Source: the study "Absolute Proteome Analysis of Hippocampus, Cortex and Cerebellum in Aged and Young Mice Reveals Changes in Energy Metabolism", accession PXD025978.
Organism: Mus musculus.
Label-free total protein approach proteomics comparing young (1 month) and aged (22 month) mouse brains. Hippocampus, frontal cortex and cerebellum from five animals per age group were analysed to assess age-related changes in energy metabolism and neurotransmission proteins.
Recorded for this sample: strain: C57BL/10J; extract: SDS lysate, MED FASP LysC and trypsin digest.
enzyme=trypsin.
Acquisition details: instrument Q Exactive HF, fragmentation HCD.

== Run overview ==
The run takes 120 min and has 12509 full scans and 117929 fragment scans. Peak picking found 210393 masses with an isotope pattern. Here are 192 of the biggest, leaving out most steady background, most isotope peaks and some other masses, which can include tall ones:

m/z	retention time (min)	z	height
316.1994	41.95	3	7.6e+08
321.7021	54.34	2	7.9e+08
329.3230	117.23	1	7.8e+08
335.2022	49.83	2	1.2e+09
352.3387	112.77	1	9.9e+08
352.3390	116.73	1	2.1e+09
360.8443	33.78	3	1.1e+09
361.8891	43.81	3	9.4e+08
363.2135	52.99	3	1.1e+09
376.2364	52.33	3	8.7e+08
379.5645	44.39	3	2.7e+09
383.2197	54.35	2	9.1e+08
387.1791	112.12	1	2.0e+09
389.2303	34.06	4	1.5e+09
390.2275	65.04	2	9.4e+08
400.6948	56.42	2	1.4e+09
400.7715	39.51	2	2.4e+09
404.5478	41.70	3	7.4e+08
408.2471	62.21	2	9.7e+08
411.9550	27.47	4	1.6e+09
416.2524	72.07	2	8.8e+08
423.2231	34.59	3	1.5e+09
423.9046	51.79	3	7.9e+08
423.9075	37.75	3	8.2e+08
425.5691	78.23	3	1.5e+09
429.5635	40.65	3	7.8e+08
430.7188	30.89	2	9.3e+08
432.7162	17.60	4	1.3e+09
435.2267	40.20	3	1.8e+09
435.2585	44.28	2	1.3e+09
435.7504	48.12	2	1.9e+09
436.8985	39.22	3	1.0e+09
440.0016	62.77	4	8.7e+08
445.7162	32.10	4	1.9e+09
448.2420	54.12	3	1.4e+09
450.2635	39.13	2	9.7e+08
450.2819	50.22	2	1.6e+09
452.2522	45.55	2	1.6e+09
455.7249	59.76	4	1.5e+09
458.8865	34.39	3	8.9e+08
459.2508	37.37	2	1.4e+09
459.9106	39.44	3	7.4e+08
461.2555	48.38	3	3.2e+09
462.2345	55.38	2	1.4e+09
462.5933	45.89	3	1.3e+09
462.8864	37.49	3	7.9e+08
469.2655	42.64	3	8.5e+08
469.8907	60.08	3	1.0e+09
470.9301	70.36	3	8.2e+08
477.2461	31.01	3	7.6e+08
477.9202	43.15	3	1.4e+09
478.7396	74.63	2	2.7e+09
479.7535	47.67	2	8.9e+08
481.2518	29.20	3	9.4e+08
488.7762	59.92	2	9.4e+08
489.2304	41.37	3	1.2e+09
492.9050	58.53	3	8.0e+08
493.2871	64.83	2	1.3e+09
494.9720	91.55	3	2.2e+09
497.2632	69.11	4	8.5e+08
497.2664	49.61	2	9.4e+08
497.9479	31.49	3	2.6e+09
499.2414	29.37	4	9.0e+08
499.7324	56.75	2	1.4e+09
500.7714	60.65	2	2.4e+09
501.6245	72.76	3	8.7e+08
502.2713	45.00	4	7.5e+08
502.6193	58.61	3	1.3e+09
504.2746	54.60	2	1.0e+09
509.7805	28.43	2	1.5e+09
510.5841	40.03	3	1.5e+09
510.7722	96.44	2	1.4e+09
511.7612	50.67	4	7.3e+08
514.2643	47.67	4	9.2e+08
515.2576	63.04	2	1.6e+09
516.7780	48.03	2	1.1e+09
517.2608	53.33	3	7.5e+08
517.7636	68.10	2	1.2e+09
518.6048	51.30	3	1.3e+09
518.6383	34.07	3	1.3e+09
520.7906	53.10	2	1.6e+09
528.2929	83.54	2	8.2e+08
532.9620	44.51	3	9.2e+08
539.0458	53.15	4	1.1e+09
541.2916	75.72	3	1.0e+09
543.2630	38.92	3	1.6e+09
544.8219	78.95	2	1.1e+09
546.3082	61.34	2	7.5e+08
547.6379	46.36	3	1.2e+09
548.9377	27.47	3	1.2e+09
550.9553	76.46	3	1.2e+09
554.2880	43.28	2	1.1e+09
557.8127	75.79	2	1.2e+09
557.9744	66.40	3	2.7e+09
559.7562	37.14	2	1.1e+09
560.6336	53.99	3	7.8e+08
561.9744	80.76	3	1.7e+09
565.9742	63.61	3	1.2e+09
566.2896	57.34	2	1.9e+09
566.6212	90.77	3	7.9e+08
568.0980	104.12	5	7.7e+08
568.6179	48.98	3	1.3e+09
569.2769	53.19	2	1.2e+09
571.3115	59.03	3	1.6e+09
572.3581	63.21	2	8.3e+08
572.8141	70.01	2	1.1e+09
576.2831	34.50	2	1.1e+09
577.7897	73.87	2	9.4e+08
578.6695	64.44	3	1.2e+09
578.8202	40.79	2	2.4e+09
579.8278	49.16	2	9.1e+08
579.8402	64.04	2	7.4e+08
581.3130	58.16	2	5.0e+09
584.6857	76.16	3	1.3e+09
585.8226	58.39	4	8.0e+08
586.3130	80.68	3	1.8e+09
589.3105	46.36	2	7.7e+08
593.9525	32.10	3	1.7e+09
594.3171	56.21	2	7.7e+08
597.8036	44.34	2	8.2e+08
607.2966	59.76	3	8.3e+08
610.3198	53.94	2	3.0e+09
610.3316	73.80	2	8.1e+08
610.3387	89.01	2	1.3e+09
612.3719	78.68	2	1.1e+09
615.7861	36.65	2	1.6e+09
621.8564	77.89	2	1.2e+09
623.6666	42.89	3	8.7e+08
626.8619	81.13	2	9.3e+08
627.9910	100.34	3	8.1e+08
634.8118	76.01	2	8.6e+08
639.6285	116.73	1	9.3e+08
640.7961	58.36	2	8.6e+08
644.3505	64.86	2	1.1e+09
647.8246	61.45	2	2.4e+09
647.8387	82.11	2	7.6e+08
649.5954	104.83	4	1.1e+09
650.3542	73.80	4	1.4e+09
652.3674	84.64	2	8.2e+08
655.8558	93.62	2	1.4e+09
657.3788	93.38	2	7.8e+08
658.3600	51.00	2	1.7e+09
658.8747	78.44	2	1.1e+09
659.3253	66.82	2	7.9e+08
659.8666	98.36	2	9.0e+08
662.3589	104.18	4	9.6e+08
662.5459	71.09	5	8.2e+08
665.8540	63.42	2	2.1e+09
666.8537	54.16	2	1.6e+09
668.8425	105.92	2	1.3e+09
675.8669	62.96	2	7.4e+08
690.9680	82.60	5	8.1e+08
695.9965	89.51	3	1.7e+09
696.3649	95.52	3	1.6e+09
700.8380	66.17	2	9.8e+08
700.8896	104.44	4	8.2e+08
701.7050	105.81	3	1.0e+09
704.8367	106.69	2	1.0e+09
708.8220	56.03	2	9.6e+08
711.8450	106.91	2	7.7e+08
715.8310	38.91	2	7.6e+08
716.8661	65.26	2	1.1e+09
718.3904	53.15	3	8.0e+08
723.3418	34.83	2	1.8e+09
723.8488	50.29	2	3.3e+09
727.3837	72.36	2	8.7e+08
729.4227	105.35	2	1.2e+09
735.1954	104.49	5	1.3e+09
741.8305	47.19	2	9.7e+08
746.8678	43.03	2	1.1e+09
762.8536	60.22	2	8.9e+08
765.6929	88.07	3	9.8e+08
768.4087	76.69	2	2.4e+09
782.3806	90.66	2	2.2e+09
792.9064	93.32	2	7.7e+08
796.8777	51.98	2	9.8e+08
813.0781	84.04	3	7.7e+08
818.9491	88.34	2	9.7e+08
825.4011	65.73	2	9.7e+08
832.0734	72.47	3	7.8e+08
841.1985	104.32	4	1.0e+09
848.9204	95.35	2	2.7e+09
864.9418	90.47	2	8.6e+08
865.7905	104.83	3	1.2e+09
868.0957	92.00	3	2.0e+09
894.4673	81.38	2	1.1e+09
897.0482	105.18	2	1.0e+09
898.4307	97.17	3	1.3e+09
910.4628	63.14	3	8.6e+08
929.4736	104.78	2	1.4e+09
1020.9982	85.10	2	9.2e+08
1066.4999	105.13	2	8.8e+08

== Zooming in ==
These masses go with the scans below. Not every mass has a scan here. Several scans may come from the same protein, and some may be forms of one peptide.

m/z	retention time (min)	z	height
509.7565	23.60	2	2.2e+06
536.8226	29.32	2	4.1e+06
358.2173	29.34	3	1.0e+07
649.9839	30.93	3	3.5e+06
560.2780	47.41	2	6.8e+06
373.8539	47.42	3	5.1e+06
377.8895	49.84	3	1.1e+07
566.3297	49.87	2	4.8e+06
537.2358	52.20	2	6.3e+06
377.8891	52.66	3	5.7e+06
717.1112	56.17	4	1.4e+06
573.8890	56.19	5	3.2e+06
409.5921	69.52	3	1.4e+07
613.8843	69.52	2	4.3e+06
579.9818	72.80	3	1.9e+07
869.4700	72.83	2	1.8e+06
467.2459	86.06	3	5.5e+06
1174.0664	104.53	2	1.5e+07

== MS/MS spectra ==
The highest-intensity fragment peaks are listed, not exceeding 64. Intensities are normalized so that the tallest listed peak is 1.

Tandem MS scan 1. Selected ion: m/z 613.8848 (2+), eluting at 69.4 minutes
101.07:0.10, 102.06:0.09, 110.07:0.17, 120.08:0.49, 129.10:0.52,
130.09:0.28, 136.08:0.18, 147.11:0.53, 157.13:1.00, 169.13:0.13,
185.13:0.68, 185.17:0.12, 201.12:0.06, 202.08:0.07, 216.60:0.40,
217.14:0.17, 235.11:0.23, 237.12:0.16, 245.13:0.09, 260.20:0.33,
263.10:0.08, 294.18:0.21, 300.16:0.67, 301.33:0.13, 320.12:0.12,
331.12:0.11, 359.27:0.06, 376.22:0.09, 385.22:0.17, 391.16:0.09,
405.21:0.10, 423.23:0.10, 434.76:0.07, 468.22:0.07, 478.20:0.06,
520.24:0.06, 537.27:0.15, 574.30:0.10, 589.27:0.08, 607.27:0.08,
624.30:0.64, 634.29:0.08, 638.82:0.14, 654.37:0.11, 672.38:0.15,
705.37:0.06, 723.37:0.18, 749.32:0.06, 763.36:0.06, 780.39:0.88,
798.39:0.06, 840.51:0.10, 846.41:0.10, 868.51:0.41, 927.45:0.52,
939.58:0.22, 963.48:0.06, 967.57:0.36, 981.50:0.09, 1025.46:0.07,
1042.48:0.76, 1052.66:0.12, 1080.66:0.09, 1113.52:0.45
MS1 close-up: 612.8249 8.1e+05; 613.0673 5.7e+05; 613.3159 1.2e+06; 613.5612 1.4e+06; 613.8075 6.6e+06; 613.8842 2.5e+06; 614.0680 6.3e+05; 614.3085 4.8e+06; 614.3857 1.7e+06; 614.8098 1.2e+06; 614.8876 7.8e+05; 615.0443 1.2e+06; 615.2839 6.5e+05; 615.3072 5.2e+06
Plausible peptides:
* ARFLPSPVVIK 98%
Annotation: 120.08: imm. F, 129.10: y1-H2O, 130.09: y1-NH3, 147.11: y1, 260.20: y2, 359.27: y3, 376.22: b7-H2O++, 385.22: b7++, 434.76: b8++, 654.37: b6-H2O, 672.38: b6, 840.51: a8, 868.51: b8, 939.58: a9, 967.57: b9, 1052.66: a10, 1080.66: b10

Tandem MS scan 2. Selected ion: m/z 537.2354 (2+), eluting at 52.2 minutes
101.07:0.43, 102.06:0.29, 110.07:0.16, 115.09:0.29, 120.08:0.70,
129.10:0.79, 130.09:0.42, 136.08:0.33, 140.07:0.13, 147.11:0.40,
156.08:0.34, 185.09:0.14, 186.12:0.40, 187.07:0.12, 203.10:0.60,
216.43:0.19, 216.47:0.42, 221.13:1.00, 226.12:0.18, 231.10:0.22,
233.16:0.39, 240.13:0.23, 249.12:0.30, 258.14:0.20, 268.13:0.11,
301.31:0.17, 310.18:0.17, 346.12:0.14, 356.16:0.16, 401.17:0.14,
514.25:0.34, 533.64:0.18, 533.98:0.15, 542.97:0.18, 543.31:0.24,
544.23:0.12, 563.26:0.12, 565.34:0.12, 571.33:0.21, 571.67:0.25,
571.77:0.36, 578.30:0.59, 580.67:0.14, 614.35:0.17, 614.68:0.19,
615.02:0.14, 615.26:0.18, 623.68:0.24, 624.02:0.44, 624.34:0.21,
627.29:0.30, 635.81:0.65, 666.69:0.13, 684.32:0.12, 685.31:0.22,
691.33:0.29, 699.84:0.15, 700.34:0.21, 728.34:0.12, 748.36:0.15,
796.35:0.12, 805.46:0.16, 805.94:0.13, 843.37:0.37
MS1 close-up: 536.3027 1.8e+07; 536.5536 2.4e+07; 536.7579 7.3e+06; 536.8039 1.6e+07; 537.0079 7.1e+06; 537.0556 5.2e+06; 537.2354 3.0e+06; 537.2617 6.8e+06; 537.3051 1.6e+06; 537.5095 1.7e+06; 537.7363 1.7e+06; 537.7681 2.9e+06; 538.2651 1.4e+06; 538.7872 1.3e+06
Plausible peptides:
* TEDLACMYK 99%
Annotation: 102.06: imm. E, 129.10: y1-H2O, 130.09: y1-NH3, 136.08: imm. Y, 147.11: y1, 203.10: a2, 231.10: b2, 310.18: y2, 346.12: b3, 544.23: y4, 615.26: y5, 728.34: y6, 843.37: y7

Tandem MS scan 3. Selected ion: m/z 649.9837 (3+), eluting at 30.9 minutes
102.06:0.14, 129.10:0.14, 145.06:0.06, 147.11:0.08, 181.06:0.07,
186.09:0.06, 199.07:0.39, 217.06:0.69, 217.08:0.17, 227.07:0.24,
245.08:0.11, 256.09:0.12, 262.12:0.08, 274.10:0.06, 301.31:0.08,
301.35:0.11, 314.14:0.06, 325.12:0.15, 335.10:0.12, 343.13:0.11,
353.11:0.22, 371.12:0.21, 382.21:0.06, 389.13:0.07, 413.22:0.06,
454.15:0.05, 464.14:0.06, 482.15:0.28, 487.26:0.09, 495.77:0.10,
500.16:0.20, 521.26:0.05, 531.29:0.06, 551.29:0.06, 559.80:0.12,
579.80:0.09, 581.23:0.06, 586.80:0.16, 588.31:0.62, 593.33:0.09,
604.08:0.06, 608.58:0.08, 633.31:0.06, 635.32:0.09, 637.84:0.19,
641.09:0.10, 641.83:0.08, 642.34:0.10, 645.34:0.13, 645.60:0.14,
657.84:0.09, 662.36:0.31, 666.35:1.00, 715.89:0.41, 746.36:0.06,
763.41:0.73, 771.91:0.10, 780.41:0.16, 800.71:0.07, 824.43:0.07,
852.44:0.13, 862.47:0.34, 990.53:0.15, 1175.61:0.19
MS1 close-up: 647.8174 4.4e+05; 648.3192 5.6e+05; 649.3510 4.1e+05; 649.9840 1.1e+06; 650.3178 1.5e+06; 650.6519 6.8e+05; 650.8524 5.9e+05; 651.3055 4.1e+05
Plausible peptides:
* EDGSEVGVGGAQVTGSNTRK 99%
Annotation: 102.06: a1, 129.10: y1-H2O, 145.06: int(GS), 147.11: y1, 186.09: int(GGA), 217.08: a2, 227.07: b2-H2O, 245.08: b2, 274.10: a3, 314.14: int(GGAQ), 371.12: b4-H2O, 382.21: y7++, 389.13: b4, 487.26: y9-NH3++, 495.77: y9++, 500.16: b5-H2O, 531.29: y10++, 551.29: y11-NH3++, 559.80: y11++, 579.80: y12-NH3++, 588.31: y12++, 637.84: y13++, 645.34: y6-NH3, 657.84: y14-NH3++, 662.36: y6, 666.35: y14++, 715.89: y15++, 763.41: y7, 771.91: y16-NH3++, 780.41: y16++, 852.44: y18++, 862.47: y8, 990.53: y9, 1175.61: y12

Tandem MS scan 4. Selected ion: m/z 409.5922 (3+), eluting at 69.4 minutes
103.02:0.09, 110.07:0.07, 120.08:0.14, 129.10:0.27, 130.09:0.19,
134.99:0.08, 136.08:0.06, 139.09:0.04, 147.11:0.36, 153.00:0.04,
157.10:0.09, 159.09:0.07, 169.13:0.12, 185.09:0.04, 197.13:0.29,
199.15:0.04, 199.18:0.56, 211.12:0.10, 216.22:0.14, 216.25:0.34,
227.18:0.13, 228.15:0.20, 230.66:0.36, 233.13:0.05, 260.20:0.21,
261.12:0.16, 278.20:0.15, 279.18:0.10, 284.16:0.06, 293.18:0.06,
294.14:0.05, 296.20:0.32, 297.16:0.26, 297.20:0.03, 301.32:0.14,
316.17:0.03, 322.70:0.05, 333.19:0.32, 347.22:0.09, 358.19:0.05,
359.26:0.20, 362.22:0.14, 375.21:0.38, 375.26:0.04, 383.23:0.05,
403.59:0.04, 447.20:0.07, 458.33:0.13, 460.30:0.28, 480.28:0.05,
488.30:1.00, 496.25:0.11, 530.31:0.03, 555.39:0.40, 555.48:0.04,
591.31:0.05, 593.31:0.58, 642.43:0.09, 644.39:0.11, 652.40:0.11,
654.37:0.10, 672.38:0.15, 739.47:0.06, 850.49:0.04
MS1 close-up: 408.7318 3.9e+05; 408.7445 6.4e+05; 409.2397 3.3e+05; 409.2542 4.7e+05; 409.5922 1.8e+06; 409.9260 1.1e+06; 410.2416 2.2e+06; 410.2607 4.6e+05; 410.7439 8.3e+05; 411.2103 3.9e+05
The same neutral mass as scan 1, in a different charge state and at about the same time. Shared peaks include that scan's b6, y1, y2 and y3.
Plausible peptides:
* ARFLPSPVVIK 99%
Annotation: 120.08: imm. F, 129.10: y1-H2O, 130.09: y1-NH3, 147.11: y1, 157.10: int(PS-CO), 169.13: int(PV-CO), 185.09: int(PS), 197.13: int(PV), 211.12: b2-NH3, 228.15: b2, 260.20: y2, 278.20: y5++, 284.16: int(SPV), 293.18: b5++, 296.20: int(PVV), 347.22: a3, 358.19: b3-NH3, 359.26: y3, 375.21: b3, 383.23: int(SPVV), 403.59: parent-H2O+++, 458.33: y4, 460.30: a4, 480.28: int(PSPVV), 488.30: b4, 555.39: y5, 644.39: a6, 654.37: b6-H2O, 672.38: b6, 739.47: y7, 850.49: b8-H2O

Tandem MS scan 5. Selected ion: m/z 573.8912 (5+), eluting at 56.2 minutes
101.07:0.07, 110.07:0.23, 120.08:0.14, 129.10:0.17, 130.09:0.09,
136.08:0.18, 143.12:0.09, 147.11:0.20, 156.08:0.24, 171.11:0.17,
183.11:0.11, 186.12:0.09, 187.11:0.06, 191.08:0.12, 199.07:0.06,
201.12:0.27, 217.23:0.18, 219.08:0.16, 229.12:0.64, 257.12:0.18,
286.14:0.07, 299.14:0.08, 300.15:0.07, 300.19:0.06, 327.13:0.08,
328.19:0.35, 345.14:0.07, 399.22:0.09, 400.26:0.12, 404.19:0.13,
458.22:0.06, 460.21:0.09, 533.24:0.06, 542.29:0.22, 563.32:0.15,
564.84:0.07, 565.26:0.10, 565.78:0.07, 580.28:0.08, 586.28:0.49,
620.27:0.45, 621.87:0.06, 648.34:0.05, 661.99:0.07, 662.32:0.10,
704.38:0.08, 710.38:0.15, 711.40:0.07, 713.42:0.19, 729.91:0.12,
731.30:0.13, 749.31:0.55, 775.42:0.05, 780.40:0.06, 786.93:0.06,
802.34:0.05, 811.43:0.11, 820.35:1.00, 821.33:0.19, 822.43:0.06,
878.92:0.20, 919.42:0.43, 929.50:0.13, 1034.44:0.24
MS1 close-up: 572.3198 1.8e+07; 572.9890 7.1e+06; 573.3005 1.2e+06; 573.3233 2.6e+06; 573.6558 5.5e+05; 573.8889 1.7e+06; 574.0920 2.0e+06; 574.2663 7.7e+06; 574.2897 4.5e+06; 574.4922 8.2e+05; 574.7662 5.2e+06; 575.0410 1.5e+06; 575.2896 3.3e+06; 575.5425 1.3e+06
Plausible peptides:
* HSGRQLTLQHHMGSADLNATFYGPVK 90%
Annotation: 101.07: imm. Q, 110.07: imm. H, 120.08: imm. F, 129.10: y1-H2O, 130.09: y1-NH3, 136.08: imm. Y, 147.11: y1, 300.15: int(ADL), 400.26: y4, 563.32: y5, 586.28: b16+++, 648.34: b11++, 661.99: b18+++, 662.32: b18+++ isotope, 710.38: y6, 780.40: b7, 811.43: y7, 878.92: b16++
Probably mixed in: LDVAESEFTH (2+), giving 156.08: y1, 229.12: b2, 257.12: y2, 328.19: b3, 399.22: b4, 404.19: y3, 620.27: y5, 749.31: y6, 820.35: y7, 919.42: y8, 1034.44: y9

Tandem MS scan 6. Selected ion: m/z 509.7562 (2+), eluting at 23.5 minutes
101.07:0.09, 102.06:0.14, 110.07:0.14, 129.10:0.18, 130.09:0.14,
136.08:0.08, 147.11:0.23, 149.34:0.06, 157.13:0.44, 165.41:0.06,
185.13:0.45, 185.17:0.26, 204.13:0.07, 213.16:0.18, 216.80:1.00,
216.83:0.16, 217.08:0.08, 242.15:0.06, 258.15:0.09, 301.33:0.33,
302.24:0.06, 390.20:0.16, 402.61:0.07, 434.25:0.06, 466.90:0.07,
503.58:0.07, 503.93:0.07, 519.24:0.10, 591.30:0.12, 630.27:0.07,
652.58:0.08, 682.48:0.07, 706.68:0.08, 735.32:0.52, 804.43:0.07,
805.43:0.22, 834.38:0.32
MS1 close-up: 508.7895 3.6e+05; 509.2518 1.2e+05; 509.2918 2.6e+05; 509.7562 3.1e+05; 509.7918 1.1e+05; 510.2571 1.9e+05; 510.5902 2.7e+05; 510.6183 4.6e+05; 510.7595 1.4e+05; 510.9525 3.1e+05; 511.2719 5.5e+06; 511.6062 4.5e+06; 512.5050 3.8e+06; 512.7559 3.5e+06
Plausible peptides:
* ALVSEEGEGK 99%
Annotation: 102.06: imm. E, 129.10: y1-H2O, 130.09: y1-NH3, 147.11: y1, 157.13: a2, 185.13: b2, 204.13: y2, 390.20: y4, 519.24: y5, 630.27: y6-H2O, 735.32: y7, 834.38: y8

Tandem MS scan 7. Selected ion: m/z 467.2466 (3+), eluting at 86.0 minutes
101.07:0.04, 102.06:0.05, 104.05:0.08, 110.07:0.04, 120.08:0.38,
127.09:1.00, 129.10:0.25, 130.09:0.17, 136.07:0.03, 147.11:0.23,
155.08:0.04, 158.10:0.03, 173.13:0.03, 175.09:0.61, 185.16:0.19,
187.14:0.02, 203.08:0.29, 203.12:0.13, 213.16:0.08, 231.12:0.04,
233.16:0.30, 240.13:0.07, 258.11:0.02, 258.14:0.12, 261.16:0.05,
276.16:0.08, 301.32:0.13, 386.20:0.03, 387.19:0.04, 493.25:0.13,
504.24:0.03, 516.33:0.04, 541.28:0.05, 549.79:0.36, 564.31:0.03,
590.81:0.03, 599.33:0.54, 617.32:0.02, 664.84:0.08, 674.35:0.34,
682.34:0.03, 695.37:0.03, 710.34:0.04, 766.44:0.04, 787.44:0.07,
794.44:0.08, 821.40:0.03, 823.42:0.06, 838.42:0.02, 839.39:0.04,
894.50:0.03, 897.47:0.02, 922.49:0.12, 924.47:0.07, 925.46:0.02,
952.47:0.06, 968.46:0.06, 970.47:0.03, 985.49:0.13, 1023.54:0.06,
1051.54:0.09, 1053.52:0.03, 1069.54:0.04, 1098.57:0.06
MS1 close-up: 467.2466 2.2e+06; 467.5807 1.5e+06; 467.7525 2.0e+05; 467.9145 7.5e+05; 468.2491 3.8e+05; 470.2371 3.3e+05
Plausible peptides:
* AMVLFRFMQEK 99%
Annotation: 101.07: imm. Q, 102.06: imm. E, 104.05: imm. M, 120.08: imm. F, 129.10: y1-H2O, 130.09: y1-NH3, 147.11: y1, 175.09: a2, 185.16: int(VL-CO), 203.08: b2, 203.12: int(MV-CO), 213.16: int(VL), 231.12: int(MV), 233.16: int(LF-CO), 258.14: y2-H2O, 261.16: int(LF), 276.16: y2, 386.20: y3-H2O, 387.19: y3-NH3, 493.25: y7++, 516.33: int(VLFR), 541.28: y8-NH3++, 549.79: y8++, 590.81: y9-NH3++, 599.33: y9++, 664.84: y10++, 821.40: y6-NH3, 838.42: y6, 968.46: y7-NH3, 985.49: y7, 1098.57: y8

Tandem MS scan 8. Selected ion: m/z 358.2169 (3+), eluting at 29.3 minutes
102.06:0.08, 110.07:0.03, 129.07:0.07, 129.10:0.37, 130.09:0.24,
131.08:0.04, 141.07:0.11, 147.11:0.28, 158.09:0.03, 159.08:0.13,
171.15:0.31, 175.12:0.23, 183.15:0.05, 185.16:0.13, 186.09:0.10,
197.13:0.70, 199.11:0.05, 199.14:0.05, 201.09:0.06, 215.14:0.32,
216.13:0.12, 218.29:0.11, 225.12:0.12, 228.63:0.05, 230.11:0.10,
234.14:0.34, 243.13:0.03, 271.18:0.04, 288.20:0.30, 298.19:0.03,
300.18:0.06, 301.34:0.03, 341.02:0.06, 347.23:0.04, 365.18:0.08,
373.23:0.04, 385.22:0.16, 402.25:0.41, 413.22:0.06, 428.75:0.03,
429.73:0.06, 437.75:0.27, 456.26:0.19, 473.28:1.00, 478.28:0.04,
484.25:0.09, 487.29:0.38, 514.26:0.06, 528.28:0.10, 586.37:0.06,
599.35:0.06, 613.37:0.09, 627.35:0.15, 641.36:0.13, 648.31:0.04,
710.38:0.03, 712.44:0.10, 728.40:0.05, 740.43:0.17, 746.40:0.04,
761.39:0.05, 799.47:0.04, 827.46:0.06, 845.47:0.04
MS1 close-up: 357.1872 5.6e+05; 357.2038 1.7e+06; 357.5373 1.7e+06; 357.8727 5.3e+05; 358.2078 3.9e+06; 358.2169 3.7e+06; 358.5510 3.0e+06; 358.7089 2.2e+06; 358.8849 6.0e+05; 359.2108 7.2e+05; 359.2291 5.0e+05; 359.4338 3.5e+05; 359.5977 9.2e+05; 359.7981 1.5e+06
Plausible peptides:
* VVERELISK 99%
Annotation: 102.06: imm. E, 129.10: y1-H2O, 130.09: y1-NH3, 147.11: y1, 171.15: a2, 199.14: b2, 216.13: y2-H2O, 234.14: y2, 347.23: y3, 373.23: y6++, 385.22: int(VER), 428.75: y7-H2O++, 437.75: y7++, 478.28: y8-H2O++, 487.29: y8++, 514.26: int(VERE), 528.28: int(EREL)

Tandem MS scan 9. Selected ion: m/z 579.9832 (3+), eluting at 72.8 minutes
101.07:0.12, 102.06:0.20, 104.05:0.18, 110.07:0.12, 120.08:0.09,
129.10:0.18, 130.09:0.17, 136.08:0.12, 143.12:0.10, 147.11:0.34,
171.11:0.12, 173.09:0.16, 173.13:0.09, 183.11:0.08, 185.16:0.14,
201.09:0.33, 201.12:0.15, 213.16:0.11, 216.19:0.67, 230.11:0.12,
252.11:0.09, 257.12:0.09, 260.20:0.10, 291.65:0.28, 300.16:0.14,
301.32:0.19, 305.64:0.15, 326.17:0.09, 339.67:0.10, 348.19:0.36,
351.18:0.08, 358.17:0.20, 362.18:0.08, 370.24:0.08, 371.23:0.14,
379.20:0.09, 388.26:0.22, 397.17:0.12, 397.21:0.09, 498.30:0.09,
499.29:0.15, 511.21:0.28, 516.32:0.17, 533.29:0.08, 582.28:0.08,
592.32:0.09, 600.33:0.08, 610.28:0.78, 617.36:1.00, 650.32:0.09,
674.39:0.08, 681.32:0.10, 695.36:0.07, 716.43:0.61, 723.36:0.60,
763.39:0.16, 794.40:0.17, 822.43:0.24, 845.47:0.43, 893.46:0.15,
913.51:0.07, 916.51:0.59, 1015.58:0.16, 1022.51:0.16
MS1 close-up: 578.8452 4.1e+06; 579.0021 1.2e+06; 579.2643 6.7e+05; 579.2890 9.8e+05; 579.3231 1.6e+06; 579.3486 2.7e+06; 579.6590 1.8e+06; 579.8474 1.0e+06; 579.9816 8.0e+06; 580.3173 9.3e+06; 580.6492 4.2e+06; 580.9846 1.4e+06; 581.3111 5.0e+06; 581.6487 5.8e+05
Plausible peptides:
* MQHNVLVAEVTQQLK 99%
Annotation: 101.07: imm. Q, 102.06: imm. E, 104.05: imm. M, 110.07: imm. H, 129.10: y1-H2O, 130.09: y1-NH3, 143.12: int(VA-CO), 147.11: y1, 171.11: int(VA), 173.09: int(AE-CO), 173.13: int(VT-CO), 183.11: int(VT-H2O), 185.16: int(VL-CO), 201.09: int(AE), 201.12: int(VT), 213.16: int(VL), 230.11: int(TQ), 252.11: int(HN), 257.12: int(QQ), 260.20: y2, 300.16: int(VAE), 305.64: b5++, 351.18: int(HNV), 358.17: int(TQQ), 362.18: b6++, 370.24: y3-H2O, 371.23: y3-NH3, 388.26: y3, 397.17: b3, 498.30: y4-H2O, 499.29: y4-NH3, 511.21: b4, 516.32: y4, 582.28: a5, 600.33: y5-NH3, 610.28: b5, 617.36: y5, 695.36: a6, 716.43: y6, 723.36: b6, 822.43: b7, 845.47: y7, 893.46: b8, 916.51: y8, 1015.58: y9, 1022.51: b9

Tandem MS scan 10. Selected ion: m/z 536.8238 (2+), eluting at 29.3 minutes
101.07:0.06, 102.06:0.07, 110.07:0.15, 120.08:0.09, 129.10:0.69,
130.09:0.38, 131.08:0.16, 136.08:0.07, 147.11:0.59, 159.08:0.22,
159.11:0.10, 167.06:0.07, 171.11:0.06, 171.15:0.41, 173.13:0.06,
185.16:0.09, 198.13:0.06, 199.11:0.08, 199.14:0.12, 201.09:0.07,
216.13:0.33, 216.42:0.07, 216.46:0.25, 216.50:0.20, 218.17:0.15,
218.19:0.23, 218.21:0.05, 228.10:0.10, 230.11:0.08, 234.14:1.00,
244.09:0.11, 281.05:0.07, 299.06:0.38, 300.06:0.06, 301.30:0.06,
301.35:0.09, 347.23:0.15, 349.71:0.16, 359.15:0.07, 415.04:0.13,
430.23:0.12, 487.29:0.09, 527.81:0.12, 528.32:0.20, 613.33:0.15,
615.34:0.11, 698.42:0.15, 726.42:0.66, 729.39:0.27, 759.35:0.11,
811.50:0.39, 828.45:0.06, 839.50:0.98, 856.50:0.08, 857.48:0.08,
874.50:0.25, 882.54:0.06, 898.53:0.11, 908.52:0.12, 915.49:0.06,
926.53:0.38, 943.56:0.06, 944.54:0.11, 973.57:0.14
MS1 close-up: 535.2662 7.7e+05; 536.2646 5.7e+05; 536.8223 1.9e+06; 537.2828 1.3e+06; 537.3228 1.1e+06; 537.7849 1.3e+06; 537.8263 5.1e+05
Same neutral mass as scan 8, at another charge and at about the same time. The peaks in common include scan 8's b2, y1, y2, y3 and y8++.
Plausible peptides:
* VVERELISK 99%
Annotation: 102.06: imm. E, 129.10: y1-H2O, 130.09: y1-NH3, 147.11: y1, 171.15: a2, 199.14: b2, 216.13: y2-H2O, 234.14: y2, 347.23: y3, 487.29: y8++, 527.81: parent-H2O++, 613.33: b5, 698.42: a6, 726.42: b6, 811.50: a7, 839.50: b7, 856.50: y7-H2O, 874.50: y7, 898.53: a8, 908.52: b8-H2O, 926.53: b8, 973.57: y8

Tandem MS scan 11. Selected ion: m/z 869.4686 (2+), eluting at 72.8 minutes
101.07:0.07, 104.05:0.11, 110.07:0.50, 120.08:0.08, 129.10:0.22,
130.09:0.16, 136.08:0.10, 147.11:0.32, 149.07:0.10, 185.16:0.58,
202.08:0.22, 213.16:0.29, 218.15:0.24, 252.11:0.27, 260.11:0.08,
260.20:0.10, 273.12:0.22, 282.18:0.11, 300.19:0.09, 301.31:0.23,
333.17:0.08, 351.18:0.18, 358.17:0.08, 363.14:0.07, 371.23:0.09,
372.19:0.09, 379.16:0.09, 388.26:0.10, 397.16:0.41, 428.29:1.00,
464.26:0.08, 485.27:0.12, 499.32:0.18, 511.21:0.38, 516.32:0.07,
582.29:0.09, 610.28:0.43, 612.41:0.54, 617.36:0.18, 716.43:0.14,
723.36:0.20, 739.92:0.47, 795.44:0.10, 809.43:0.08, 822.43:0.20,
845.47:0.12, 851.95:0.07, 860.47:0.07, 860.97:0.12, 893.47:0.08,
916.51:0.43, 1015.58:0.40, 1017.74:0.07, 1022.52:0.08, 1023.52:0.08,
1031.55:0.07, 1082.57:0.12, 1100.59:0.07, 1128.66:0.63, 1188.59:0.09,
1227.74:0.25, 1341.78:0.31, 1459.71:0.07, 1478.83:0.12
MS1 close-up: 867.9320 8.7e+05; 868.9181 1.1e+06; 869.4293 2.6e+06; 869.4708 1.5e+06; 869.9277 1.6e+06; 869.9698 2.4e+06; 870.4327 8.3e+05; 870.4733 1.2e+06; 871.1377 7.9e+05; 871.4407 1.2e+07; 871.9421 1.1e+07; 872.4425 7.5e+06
The same neutral mass as scan 9, in a different charge state and at about the same time. Recurring here: scan 9's y2, y3, y4, y5, y6, y7, y8 and y9.
Plausible peptides:
* MQHNVLVAEVTQQLK 99%
Annotation: 101.07: imm. Q, 104.05: imm. M, 110.07: imm. H, 129.10: y1-H2O, 130.09: y1-NH3, 147.11: y1, 185.16: int(VL-CO), 213.16: int(VL), 252.11: int(HN), 260.11: b2, 260.20: y2, 351.18: int(HNV), 358.17: int(TQQ), 371.23: y3-NH3, 379.16: b3-H2O, 388.26: y3, 397.16: b3, 464.26: int(HNVL), 511.21: b4, 516.32: y4, 582.29: a5, 610.28: b5, 617.36: y5, 716.43: y6, 723.36: b6, 739.92: y13++, 795.44: y14-NH3++, 822.43: b7, 845.47: y7, 860.47: parent-H2O++, 860.97: parent-NH3++, 893.47: b8, 916.51: y8, 1015.58: y9, 1022.52: b9, 1023.52: b9 isotope, 1128.66: y10, 1227.74: y11, 1341.78: y12, 1478.83: y13

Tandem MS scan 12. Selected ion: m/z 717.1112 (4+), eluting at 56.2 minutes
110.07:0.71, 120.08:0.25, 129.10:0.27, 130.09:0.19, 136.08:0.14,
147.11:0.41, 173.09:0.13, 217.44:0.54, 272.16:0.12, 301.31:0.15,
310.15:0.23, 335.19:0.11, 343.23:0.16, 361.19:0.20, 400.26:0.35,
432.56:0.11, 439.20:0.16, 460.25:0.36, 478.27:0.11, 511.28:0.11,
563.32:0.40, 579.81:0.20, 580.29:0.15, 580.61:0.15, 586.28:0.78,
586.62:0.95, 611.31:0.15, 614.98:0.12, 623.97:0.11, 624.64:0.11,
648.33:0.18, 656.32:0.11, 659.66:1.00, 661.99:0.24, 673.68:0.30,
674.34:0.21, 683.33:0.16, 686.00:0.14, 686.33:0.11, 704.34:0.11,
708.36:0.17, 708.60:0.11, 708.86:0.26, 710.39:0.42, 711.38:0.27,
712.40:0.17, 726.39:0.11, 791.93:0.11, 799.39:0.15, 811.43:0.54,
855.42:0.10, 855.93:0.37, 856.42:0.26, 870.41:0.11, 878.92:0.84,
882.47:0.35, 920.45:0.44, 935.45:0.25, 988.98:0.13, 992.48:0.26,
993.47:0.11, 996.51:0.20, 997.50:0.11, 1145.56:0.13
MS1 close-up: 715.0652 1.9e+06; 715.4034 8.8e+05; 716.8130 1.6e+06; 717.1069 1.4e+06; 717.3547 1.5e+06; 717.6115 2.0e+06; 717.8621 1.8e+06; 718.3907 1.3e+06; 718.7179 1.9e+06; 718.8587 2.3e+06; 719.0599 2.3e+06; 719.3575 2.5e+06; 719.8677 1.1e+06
Same neutral mass as scan 5, in a different charge state and at about the same time. The peaks in common include scan 5's b16++, b16+++, b18+++, y1, y4, y5, y6 and y7.
Plausible peptides:
* HSGRQLTLQHHMGSADLNATFYGPVK 90%
Annotation: 110.07: imm. H, 120.08: imm. F, 129.10: y1-H2O, 130.09: y1-NH3, 136.08: imm. Y, 147.11: y1, 173.09: int(AT), 343.23: y3, 400.26: y4, 432.56: b11+++, 511.28: b9++, 563.32: y5, 579.81: b10++, 586.28: b16+++, 586.62: b16+++ isotope, 623.97: b17+++, 648.33: b11++, 661.99: b18+++, 683.33: y13-NH3++, 710.39: y6, 811.43: y7, 870.41: b16-NH3++, 878.92: b16++, 882.47: y8, 935.45: b17++, 992.48: b18++, 996.51: y9

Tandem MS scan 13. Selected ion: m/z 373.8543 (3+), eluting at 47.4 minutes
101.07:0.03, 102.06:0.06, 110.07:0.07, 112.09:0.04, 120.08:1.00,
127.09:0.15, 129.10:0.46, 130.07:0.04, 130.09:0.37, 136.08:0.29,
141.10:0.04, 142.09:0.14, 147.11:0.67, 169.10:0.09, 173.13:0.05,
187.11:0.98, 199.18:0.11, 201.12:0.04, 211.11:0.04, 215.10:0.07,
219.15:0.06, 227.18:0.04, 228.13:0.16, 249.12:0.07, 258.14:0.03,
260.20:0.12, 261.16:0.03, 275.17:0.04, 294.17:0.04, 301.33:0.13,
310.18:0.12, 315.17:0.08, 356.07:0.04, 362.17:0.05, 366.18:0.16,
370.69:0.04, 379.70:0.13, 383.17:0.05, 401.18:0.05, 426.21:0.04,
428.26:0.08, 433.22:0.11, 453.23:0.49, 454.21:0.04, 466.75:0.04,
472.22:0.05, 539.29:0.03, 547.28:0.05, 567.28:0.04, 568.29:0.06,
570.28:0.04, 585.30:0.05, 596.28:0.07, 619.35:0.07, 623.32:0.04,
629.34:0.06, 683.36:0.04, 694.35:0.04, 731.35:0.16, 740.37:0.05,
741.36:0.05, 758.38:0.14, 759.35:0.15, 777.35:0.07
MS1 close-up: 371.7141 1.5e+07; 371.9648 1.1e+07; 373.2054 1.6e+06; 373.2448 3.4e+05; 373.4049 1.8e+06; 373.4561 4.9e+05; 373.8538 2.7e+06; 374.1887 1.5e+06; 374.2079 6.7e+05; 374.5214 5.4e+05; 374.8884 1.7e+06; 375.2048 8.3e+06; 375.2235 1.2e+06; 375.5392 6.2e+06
Plausible peptides:
* DVFERYYK 99%
Annotation: 102.06: imm. E, 112.09: imm. R-NH3, 120.08: imm. F, 129.10: y1-H2O, 130.09: y1-NH3, 136.08: imm. Y, 147.11: y1, 187.11: a2, 215.10: b2, 310.18: y2, 315.17: y4++, 362.17: b3, 370.69: y5-H2O++, 379.70: y5++, 433.22: int(FER), 453.23: y6++, 596.28: int(FERY), 629.34: y4, 740.37: y5-H2O, 741.36: y5-NH3, 758.38: y5

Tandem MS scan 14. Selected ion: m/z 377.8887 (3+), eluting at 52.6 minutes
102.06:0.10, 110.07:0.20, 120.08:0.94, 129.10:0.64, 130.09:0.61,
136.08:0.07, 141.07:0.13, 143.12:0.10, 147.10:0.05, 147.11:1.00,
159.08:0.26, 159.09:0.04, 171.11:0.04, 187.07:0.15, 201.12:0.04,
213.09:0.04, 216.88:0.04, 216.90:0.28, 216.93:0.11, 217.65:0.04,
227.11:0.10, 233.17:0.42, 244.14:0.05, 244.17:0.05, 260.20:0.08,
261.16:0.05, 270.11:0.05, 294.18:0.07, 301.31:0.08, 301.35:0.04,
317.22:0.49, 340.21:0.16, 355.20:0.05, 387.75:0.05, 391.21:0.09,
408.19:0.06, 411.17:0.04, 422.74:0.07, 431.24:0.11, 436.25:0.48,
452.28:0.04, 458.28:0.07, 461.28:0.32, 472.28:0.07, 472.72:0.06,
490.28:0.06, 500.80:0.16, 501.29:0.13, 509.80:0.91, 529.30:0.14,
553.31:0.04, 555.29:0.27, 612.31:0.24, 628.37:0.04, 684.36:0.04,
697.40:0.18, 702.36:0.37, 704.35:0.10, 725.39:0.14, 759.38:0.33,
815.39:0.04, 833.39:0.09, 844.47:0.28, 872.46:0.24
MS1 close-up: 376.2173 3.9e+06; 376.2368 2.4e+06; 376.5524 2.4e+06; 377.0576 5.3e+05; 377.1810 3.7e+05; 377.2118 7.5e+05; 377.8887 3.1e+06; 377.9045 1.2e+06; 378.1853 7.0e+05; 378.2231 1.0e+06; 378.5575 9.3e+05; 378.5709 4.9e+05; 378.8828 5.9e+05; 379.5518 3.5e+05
Plausible peptides:
* LFSRVPN(deam)GLK 98%
Annotation: 120.08: imm. F, 129.10: y1-H2O, 130.09: y1-NH3, 143.12: int(GL-CO), 147.11: y1, 171.11: int(GL), 213.09: int(PN(deam)), 233.17: a2, 244.14: b4-NH3++, 260.20: y2, 261.16: b2, 270.11: int(PN(deam)G), 317.22: y3, 391.21: int(FSR), 436.25: y8++, 490.28: int(FSRV), 529.30: y5, 628.37: y6, 844.47: a8, 872.46: b8

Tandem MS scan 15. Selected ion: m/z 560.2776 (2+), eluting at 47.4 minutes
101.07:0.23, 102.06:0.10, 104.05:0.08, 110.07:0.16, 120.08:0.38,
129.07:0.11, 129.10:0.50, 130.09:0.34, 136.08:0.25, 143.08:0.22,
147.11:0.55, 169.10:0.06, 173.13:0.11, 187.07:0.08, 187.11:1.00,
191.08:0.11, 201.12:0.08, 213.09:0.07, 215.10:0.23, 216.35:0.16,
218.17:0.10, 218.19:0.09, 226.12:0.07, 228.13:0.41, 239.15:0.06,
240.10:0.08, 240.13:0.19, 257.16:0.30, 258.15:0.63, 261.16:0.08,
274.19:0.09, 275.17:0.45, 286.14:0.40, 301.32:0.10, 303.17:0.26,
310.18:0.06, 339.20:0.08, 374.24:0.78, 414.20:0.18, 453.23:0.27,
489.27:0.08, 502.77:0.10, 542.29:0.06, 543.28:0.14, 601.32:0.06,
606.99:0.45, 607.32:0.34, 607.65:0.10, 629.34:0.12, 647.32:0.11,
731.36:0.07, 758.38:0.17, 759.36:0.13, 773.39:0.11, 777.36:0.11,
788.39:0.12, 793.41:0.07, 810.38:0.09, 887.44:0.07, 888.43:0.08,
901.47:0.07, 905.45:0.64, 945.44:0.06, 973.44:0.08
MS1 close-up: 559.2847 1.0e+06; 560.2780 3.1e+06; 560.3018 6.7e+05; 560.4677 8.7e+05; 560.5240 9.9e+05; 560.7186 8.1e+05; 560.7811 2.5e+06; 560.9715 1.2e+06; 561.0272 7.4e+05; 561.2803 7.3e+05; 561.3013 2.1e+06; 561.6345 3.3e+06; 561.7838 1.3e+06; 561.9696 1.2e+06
The same neutral mass as scan 13, in a different charge state and at about the same time. The peaks in common include that scan's b2, y1, y2, y4, y5 and y6++.
Plausible peptides:
* DVFERYYK 99%
Annotation: 102.06: imm. E, 120.08: imm. F, 129.10: y1-H2O, 130.09: y1-NH3, 136.08: imm. Y, 147.11: y1, 187.11: a2, 215.10: b2, 310.18: y2, 453.23: y6++, 502.77: y7++, 629.34: y4, 647.32: b5, 758.38: y5, 810.38: b6, 887.44: y6-H2O, 888.43: y6-NH3, 905.45: y6, 945.44: a7, 973.44: b7

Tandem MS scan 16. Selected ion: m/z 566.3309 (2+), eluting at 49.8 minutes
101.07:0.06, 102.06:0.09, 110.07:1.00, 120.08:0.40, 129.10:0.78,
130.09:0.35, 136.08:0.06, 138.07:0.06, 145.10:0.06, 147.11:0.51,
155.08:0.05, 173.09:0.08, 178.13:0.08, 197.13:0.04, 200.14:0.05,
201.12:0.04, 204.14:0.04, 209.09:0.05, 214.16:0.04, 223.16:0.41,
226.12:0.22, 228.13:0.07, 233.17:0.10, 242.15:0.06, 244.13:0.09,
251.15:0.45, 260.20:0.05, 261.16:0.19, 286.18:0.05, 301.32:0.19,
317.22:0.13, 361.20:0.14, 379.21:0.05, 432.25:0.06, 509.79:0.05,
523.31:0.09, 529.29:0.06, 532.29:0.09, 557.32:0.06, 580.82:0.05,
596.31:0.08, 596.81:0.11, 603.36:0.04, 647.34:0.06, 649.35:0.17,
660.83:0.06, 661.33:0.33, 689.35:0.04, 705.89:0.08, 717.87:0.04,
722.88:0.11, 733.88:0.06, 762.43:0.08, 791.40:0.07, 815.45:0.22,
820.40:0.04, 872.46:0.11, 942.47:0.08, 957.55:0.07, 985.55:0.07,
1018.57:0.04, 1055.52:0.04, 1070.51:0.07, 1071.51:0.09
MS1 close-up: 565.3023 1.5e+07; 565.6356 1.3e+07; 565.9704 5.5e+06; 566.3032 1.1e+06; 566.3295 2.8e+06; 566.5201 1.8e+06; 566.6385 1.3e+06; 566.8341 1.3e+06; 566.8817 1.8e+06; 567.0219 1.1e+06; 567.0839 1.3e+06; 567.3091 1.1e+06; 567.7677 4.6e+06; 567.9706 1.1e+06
Same neutral mass as scan 14, at another charge, but 3 min earlier. The peaks in common include that scan's b2, b8, y1, y2, y3 and y5.
Plausible peptides:
* LFSRVPN(deam)GLK 99%
Annotation: 120.08: imm. F, 129.10: y1-H2O, 130.09: y1-NH3, 147.11: y1, 233.17: a2, 260.20: y2, 261.16: b2, 317.22: y3, 432.25: y4, 509.79: y9++, 529.29: y5, 557.32: parent-H2O++, 603.36: b5, 815.45: b7, 872.46: b8, 957.55: a9, 985.55: b9, 1018.57: y9

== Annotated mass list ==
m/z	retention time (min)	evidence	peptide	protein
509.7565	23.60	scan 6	ALVSEEGEGK	Cul3
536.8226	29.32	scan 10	VVERELISK	Cul3
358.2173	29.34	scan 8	VVERELISK	Cul3
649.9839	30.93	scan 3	EDGSEVGVGGAQVTGSNTRK	Cul3
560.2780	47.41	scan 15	DVFERYYK	Cul3
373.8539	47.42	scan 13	DVFERYYK	Cul3
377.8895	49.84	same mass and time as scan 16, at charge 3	LFSRVPN(deam)GLK	Cul3
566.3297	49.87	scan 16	LFSRVPN(deam)GLK	Cul3
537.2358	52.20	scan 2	TEDLACMYK	Cul3
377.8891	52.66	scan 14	LFSRVPN(deam)GLK	Cul3
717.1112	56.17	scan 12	HSGRQLTLQHHMGSADLNATFYGPVK	Cul3
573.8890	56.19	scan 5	HSGRQLTLQHHMGSADLNATFYGPVK	Cul3
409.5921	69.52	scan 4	ARFLPSPVVIK	Cul3
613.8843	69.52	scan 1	ARFLPSPVVIK	Cul3
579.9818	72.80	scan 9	MQHNVLVAEVTQQLK	Cul3
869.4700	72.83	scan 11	MQHNVLVAEVTQQLK	Cul3
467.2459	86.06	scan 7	AMVLFRFMQEK	Cul3
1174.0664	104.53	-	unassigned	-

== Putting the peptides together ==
- Scans 1, 2, 3, 4, 5, 6, 7, 8, 9, 10, 11, 12, 13, 14, 15 and 16: 10 peptides of Cullin-3 (Cul3, Q9JLV5). These scans cover residues 263-271, 293-311, 327-336, 415-433, 543-568, 570-589 and 717-742 of its 768 residues.